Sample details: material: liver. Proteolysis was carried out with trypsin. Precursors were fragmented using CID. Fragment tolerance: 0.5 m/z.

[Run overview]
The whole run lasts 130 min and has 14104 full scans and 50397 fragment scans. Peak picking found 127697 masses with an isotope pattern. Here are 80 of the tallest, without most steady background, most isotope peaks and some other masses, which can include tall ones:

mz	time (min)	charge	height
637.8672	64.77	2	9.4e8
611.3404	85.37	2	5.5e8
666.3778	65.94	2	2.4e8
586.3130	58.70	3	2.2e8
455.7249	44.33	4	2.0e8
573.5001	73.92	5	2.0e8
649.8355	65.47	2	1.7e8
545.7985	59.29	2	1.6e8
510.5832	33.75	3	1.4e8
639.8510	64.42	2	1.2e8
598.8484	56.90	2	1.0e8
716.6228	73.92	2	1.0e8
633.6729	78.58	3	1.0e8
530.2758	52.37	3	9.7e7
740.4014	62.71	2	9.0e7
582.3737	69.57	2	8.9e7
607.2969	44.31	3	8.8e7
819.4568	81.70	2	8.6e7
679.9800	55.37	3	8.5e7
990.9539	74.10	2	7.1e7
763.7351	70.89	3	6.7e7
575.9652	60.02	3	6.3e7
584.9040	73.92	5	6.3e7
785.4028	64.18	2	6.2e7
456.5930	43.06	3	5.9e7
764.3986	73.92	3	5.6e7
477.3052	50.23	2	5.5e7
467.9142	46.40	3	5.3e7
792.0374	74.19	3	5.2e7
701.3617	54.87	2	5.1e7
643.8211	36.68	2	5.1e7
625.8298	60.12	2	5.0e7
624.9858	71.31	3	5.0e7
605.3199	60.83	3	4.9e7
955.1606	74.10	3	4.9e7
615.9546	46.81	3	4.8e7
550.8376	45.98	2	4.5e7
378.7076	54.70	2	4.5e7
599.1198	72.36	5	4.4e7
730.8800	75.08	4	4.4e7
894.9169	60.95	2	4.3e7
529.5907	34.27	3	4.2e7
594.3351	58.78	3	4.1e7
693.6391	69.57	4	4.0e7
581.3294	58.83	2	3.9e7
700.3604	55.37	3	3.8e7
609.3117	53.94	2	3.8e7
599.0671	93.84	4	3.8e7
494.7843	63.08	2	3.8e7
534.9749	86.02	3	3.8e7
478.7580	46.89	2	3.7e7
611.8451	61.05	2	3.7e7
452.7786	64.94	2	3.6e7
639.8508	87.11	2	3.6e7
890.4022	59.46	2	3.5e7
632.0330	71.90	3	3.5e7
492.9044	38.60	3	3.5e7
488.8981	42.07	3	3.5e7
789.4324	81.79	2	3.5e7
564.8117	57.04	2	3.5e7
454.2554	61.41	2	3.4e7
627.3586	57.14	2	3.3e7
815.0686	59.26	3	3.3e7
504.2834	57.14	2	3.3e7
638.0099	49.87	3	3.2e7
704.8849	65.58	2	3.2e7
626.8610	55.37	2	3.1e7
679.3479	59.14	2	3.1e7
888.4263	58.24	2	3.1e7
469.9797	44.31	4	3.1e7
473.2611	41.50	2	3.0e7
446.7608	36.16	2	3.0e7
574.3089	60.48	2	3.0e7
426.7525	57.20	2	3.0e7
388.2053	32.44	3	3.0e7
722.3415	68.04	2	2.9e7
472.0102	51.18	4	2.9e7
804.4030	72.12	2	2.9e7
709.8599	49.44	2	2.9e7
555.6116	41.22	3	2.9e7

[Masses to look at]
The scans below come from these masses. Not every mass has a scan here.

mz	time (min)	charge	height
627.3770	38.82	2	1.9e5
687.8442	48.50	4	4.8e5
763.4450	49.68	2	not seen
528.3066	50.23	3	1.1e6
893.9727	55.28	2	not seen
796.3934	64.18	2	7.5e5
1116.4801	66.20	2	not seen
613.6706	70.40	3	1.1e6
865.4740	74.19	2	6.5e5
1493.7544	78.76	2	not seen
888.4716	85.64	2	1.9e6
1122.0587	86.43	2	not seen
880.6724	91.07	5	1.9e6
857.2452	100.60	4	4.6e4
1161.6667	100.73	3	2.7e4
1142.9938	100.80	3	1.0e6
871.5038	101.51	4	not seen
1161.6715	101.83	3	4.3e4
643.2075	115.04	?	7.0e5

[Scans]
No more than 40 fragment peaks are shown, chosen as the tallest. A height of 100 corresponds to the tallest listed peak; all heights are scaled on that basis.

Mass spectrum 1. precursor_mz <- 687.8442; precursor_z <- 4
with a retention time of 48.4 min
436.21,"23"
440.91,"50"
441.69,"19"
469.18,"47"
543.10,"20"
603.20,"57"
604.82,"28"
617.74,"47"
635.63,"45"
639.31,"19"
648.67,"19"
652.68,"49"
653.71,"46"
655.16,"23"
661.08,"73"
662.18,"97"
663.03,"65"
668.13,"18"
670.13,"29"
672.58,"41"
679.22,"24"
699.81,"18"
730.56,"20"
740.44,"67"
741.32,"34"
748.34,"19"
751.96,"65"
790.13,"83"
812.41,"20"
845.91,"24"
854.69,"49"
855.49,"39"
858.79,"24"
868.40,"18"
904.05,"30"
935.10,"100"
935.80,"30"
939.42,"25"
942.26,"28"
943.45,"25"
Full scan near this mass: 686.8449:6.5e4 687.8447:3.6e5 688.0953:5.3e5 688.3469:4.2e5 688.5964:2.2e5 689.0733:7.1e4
Identified fragments:
- 436.21: b(7)^2
- 440.91: y(7)^2
- 543.10: b(4)
- 603.20: y(15)^3
- 635.63: b(11)^2
- 655.16: y(5)
- 679.22: b(12)^2
- 740.44: y(12)^2
- 790.13: y(13)^2
- 812.41: y(21)^3
- 854.69: y(14)^2
- 904.05: y(15)^2
- 935.10: b(16)^2
- 939.42: y(16)^2
- 942.26: b(8)
Peptide matches:
1. (cam)-KEIDQEAAVEVSQLRDPQHDLDR, unlikely, 30%
2. KEID(cam)QEAAVEVSQLRDPQHDLDR, unlikely, 10%
3. KE(cam)IDQEAAVEVSQLRDPQHDLDR, unlikely, 10%
4. KEIDQE(cam)AAVEVSQLRDPQHDLDR, unlikely, 5%
These differ only in where the modification sits.

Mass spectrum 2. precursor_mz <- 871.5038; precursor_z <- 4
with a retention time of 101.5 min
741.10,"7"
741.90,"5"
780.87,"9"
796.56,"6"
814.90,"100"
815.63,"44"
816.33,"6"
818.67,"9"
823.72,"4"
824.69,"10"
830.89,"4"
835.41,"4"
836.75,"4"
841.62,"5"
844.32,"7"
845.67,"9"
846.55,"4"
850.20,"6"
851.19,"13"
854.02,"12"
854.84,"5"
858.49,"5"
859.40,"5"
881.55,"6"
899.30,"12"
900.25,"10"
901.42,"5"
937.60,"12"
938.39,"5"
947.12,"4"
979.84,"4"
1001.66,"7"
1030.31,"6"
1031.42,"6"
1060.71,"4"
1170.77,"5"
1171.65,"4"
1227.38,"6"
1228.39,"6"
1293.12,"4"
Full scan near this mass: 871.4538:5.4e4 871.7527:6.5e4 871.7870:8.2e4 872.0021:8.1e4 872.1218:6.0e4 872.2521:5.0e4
Identified fragments: none made
Peptide matches: unidentified

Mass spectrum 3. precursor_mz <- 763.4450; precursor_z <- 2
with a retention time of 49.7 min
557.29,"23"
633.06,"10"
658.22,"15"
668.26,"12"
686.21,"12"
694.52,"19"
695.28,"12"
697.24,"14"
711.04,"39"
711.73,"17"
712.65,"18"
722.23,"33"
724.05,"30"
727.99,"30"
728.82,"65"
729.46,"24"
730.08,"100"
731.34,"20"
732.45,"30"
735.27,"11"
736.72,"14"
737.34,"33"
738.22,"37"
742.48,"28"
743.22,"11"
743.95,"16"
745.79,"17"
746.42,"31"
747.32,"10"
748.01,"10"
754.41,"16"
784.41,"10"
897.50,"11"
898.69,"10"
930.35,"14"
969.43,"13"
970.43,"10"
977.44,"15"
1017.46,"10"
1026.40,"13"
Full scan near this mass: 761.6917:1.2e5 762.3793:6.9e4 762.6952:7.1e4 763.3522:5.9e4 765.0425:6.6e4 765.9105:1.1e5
Identified fragments:
- 557.29: y(5)
- 742.48: b(6)
- 754.41: precursor-H2O^2
- 784.41: y(7)
- 897.50: y(8)
- 969.43: b(8)
- 970.43: b(8) iso1
Peptide matches:
1. KELEEIVQPIISK, probable, 90%

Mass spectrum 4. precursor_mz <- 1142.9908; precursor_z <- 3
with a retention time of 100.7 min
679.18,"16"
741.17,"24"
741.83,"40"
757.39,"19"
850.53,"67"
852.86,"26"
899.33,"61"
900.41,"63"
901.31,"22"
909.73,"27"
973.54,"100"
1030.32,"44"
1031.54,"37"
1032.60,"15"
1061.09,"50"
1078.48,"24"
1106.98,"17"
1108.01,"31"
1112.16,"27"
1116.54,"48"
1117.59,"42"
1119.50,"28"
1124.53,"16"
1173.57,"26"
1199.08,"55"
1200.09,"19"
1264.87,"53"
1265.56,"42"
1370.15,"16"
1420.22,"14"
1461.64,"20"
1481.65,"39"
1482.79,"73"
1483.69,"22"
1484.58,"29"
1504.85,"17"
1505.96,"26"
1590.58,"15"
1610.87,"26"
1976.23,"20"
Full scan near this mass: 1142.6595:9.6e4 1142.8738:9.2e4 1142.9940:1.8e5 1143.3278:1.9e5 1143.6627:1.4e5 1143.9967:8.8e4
Identified fragments:
- 741.17: y(14)^2
- 852.86: b(16)^2 or y(16)-H2O^2
- 899.33: y(8)
- 900.41: b(17)-H2O^2
- 909.73: b(17)^2 or y(17)-H2O^2
- 973.54: b(18)^2
- 1030.32: y(9)
- 1061.09: y(30)^3
- 1078.48: b(20)^2
- 1106.98: b(21)^2
- 1124.53: b(10)
- 1199.08: b(23)^2
- 1264.87: b(24)^2
- 1370.15: b(26)^2
- 1481.65: y(14)
- 1590.58: y(30)^2
Peptide matches:
1. VFPPN(deam)LEKPTLAIIGLIQPLGAIMPISELQGR, possible, 60%
2. VFPPNLEKPTLAIIGLIQ(deam)PLGAIMPISELQGR, unlikely, 10%
These differ only in where the modification sits.

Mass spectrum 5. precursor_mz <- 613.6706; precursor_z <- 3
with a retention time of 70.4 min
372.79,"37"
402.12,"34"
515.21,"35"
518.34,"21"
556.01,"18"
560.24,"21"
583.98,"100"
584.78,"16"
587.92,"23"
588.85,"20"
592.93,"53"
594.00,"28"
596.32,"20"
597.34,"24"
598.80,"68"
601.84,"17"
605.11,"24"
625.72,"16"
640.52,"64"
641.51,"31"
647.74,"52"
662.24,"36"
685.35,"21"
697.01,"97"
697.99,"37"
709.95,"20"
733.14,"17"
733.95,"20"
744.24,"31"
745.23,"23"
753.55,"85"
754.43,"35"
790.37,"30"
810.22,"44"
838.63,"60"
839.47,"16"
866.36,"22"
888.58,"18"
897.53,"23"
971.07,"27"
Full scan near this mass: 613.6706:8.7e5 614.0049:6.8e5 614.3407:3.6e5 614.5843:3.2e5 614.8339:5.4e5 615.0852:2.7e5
Identified fragments:
- 372.79: y(6)^2
- 518.34: y(4) or y(8)^2
- 560.24: b(5)
- 583.98: y(9)^2
- 587.92: b(10)-H2O^2
- 597.34: b(10)^2
- 640.52: y(10)^2
- 697.01: y(11)^2
- 744.24: y(6)
- 753.55: y(12)^2
- 810.22: y(13)^2
- 838.63: y(14)^2
Peptide matches:
1. YGLLILMKYPEIEEK, confident, 99%

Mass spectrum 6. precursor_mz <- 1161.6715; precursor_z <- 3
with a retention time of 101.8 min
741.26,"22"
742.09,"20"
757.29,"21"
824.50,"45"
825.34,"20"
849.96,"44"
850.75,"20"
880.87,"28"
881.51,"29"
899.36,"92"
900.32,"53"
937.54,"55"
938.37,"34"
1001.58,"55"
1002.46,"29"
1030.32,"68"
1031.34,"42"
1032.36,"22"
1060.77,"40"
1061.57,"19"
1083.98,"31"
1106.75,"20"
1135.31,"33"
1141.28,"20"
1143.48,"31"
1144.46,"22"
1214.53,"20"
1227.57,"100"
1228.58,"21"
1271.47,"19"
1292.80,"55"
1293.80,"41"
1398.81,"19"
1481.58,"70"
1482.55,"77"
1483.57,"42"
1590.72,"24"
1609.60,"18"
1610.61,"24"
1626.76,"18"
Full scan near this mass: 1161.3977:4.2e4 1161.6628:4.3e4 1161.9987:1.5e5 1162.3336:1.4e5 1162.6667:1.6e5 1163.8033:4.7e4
Identified fragments: none made
Peptide matches: not identified

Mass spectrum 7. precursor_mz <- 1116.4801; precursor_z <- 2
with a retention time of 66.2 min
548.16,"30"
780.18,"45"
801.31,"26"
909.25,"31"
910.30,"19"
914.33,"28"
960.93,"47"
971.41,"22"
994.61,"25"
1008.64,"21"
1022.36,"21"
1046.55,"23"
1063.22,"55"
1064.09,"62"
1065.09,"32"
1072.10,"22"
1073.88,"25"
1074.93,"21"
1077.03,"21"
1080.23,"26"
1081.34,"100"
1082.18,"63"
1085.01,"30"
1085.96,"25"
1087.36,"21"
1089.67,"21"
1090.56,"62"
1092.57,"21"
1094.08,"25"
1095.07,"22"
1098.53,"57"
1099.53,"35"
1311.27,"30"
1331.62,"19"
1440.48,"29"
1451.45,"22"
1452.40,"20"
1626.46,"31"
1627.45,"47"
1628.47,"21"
Identified fragments:
- 1080.23: b(9)
- 1451.45: b(12)
- 1452.40: b(12) iso1
- 1627.45: y(14)
- 1628.47: y(14) iso1
Peptide matches:
1. NEFTLGEEC(cam)ELETM(ox)TGEKV, unlikely, 35%

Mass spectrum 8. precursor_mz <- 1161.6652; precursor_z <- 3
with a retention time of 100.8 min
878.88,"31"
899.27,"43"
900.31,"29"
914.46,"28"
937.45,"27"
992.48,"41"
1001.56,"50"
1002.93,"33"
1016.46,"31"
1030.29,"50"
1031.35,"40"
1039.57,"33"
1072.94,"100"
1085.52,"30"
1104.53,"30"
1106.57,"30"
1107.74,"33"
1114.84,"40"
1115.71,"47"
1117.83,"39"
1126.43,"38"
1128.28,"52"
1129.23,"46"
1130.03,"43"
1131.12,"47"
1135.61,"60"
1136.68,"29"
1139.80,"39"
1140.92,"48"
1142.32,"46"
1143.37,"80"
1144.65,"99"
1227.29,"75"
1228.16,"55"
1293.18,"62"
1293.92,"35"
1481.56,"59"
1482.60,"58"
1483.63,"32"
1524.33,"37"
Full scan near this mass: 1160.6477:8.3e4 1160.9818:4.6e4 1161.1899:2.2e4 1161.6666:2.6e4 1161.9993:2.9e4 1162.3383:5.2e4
Identified fragments:
- 899.27: y(8)
- 900.31: y(8) iso1
- 914.46: y(26)-NH3^3 or y(26)-H2O^3
- 937.45: b(17)^2
- 1001.56: b(18)^2
- 1030.29: y(9)
- 1031.35: y(9) iso1
- 1106.57: b(20)^2
- 1143.37: y(10)
- 1227.29: b(23)^2
- 1481.56: y(14)
- 1482.60: y(14) iso1
Peptide matches:
1. (cam)-VFPPNLEKPTLAIIGLIQPLGAIMPISELQGR, unlikely, 30%

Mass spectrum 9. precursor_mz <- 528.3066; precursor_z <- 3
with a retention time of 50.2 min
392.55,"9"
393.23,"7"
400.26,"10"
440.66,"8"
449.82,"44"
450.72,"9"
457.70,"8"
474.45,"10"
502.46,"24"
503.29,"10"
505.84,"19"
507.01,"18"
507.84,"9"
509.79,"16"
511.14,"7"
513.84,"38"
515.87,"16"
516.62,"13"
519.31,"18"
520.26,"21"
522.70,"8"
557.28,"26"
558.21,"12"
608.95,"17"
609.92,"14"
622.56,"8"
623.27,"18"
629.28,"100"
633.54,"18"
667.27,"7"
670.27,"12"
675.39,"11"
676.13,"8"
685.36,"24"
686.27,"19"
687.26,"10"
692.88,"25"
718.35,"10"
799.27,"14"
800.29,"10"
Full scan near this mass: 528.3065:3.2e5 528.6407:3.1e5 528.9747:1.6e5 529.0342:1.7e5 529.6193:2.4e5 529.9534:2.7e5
Identified fragments:
- 393.23: y(7)^2
- 400.26: b(6)^2
- 513.84: b(8)^2
- 557.28: y(5)
- 558.21: y(5) iso1
- 675.39: b(11)^2
- 685.36: y(6)
- 799.27: b(6)
- 800.29: b(6) iso1
Peptide matches:
1. KELEE(cam)IVQPIISK, unlikely, 20%
2. (cam)-KELEEIVQPIISK, unlikely, 15%
These differ only in where the modification sits.

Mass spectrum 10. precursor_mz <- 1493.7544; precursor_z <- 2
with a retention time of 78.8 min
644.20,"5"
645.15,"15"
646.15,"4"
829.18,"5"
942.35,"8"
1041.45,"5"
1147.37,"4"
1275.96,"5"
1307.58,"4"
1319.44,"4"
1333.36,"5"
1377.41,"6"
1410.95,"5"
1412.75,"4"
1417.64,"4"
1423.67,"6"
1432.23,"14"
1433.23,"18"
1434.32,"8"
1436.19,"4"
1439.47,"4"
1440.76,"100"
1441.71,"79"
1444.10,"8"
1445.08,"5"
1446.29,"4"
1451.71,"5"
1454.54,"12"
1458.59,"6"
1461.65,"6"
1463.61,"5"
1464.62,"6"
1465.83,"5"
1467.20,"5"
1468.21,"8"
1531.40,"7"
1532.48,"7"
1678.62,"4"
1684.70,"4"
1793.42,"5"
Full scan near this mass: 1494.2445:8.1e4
Identified fragments:
- 644.20: y(6)
- 942.35: a(8)
- 1307.58: y(22)^2
- 1461.65: b(12)
- 1684.70: y(14)
Peptide matches:
1. KENIPLQFSEDC(cam)LYLNIYTPADLTK picked at isotope +1, possible, 55%

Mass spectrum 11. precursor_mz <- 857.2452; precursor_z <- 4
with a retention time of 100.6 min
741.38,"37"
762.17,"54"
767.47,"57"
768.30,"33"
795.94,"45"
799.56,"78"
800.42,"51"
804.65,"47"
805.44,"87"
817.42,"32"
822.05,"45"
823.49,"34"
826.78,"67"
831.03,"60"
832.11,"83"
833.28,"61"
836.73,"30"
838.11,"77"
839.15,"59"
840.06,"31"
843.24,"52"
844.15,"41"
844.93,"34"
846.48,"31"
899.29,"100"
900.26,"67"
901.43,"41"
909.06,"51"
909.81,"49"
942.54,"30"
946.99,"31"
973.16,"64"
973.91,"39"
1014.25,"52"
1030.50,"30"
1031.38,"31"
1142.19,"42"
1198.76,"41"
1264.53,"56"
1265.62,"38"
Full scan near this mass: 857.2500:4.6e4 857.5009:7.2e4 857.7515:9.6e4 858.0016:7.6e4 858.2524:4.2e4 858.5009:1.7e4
Identified fragments:
- 909.06: b(17)^2
- 946.99: y(18)^2
- 973.16: b(18)^2
- 1030.50: y(9)
- 1142.19: b(22)^2
- 1198.76: b(23)^2
- 1264.53: b(24)^2
Peptide matches:
1. VFPPNLEKPTLAIIGLIQPLGAIMPISELQGR, possible, 60%

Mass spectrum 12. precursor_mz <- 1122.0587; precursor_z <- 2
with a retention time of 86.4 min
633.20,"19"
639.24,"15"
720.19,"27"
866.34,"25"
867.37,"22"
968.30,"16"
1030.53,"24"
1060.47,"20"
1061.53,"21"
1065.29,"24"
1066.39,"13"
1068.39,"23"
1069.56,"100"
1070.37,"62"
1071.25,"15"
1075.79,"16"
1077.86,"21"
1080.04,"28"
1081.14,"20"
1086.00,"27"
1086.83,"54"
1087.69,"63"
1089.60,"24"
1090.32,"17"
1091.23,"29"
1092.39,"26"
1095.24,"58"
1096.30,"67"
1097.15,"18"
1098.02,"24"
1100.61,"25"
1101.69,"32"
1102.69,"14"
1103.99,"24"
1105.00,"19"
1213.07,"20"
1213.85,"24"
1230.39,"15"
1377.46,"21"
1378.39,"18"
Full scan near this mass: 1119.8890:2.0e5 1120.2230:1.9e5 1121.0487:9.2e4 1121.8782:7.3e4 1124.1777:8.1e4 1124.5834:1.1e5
Identified fragments:
- 633.20: y(5)
- 639.24: b(5)
- 720.19: y(6)
- 866.34: b(7)
- 968.30: y(8)
- 1230.39: y(10)
- 1377.46: y(11)
- 1378.39: y(11) iso1
Peptide matches:
1. (cam)-ILQNIQVFDFTFSPEEMK, unlikely, 35%

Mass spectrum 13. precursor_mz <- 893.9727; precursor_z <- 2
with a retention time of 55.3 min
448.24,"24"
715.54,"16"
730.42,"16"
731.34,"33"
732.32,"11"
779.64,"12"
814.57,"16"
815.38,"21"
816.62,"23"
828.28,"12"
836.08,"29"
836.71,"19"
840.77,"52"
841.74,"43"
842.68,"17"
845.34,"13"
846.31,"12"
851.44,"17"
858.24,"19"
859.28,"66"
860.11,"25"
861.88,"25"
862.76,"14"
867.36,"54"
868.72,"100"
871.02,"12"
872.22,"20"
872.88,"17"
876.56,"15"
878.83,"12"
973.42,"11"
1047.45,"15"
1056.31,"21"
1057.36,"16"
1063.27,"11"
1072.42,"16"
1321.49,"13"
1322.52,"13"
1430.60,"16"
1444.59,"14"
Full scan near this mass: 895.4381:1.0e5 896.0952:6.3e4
Identified fragments:
- 448.24: y(4)
- 731.34: y(7)
- 732.32: y(7) iso1
- 814.57: b(6)
- 828.28: y(8)-NH3 or b(14)^2
- 845.34: y(8)
- 973.42: y(9)
- 1056.31: b(8)
- 1057.36: b(8) iso1
- 1072.42: y(10)
- 1321.49: b(11)-H2O
- 1322.52: b(11)-NH3
- 1430.60: y(13)
Peptide matches:
1. (cam)-WLQTEVQNPSVTSKI, likely, 70%

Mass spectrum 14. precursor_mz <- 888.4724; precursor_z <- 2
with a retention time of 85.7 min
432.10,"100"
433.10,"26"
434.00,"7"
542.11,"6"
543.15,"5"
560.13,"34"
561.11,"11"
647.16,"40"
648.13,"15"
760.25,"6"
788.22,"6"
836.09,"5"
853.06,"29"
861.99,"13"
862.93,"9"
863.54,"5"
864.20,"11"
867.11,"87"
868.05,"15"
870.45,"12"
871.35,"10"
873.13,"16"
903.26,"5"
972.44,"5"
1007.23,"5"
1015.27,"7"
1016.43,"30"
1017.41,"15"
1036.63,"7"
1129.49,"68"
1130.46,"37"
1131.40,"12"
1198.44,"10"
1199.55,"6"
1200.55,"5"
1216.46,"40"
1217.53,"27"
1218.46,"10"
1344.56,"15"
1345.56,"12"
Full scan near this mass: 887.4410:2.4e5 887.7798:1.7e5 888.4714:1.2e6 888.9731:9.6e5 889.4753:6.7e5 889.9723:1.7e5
Identified fragments:
- 432.10: y(3)
- 433.10: y(3) iso1
- 560.13: y(4)
- 561.11: y(4) iso1
- 647.16: y(5)
- 648.13: y(5) iso1
- 760.25: y(6)
- 788.22: b(6)
- 903.26: b(7)
- 1016.43: b(8)
- 1017.41: b(8) iso1
- 1129.49: b(9)
- 1130.46: b(9) iso1
- 1216.46: b(10)
- 1217.53: b(10) iso1
- 1344.56: b(11)
- 1345.56: b(11) iso1
Peptide matches:
1. (cam)-VLELYLDLLSQPC(cam)R, possible, 40%

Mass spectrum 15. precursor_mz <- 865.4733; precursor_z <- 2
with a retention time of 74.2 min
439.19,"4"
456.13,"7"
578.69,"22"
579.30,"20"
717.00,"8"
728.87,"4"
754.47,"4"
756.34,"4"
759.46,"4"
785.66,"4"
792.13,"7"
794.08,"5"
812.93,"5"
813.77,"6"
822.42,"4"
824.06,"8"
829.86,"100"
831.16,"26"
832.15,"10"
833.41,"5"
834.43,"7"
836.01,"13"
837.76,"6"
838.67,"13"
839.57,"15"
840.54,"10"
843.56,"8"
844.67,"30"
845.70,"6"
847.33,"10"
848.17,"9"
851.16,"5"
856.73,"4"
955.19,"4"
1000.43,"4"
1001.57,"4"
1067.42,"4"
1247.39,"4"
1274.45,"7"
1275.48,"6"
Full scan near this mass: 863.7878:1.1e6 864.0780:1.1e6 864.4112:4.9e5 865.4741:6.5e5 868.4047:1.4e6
Identified fragments:
- 439.19: y(4)-NH3
- 456.13: y(4)
- 578.69: y(10)^2
- 759.46: y(7)
- 1000.43: y(9)
- 1274.45: b(11)
- 1275.48: b(11) iso1
Peptide matches:
1. (pyro)-QYALDRIQFGVPLAR, probable, 90%

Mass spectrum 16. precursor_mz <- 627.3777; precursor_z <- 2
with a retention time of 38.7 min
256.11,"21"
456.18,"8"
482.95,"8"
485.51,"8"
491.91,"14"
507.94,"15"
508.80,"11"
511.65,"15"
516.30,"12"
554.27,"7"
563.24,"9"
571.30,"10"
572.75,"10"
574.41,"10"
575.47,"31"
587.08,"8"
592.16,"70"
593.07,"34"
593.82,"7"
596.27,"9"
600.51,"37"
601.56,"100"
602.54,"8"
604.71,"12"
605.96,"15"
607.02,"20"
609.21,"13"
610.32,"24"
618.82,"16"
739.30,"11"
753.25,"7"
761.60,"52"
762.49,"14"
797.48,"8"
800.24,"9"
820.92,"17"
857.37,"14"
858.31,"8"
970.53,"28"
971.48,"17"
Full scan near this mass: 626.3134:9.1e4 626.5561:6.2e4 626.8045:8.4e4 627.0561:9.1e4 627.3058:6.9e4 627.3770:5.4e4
Identified fragments:
- 256.11: a(2)
- 554.27: b(10)^2
- 753.25: b(7)
- 800.24: y(7)
- 857.37: y(8)
- 858.31: y(8) iso1
- 970.53: y(9)
- 971.48: y(9) iso1
Peptide matches:
1. (cam)-LILGGLEKPEK, unlikely, 35%

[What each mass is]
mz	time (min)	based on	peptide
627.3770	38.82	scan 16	(cam)-LILGGLEKPEK (only a guess)
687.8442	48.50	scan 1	(cam)-KEIDQEAAVEVSQLRDPQHDLDR (only a guess)
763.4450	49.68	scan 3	KELEEIVQPIISK
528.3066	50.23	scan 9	KELEE(cam)IVQPIISK (only a guess)
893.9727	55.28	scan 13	(cam)-WLQTEVQNPSVTSKI (uncertain)
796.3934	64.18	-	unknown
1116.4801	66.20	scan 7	NEFTLGEEC(cam)ELETM(ox)TGEKV (only a guess)
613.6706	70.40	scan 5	YGLLILMKYPEIEEK
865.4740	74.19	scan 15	(pyro)-QYALDRIQFGVPLAR
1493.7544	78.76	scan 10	KENIPLQFSEDC(cam)LYLNIYTPADLTK picked at isotope +1 (uncertain)
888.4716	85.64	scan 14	(cam)-VLELYLDLLSQPC(cam)R (only a guess)
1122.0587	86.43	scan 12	(cam)-ILQNIQVFDFTFSPEEMK (only a guess)
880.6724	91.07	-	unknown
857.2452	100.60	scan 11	VFPPNLEKPTLAIIGLIQPLGAIMPISELQGR (uncertain)
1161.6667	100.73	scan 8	(cam)-VFPPNLEKPTLAIIGLIQPLGAIMPISELQGR (only a guess)
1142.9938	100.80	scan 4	VFPPN(deam)LEKPTLAIIGLIQPLGAIMPISELQGR (uncertain)
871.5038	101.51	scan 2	unknown
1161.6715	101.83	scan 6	unknown
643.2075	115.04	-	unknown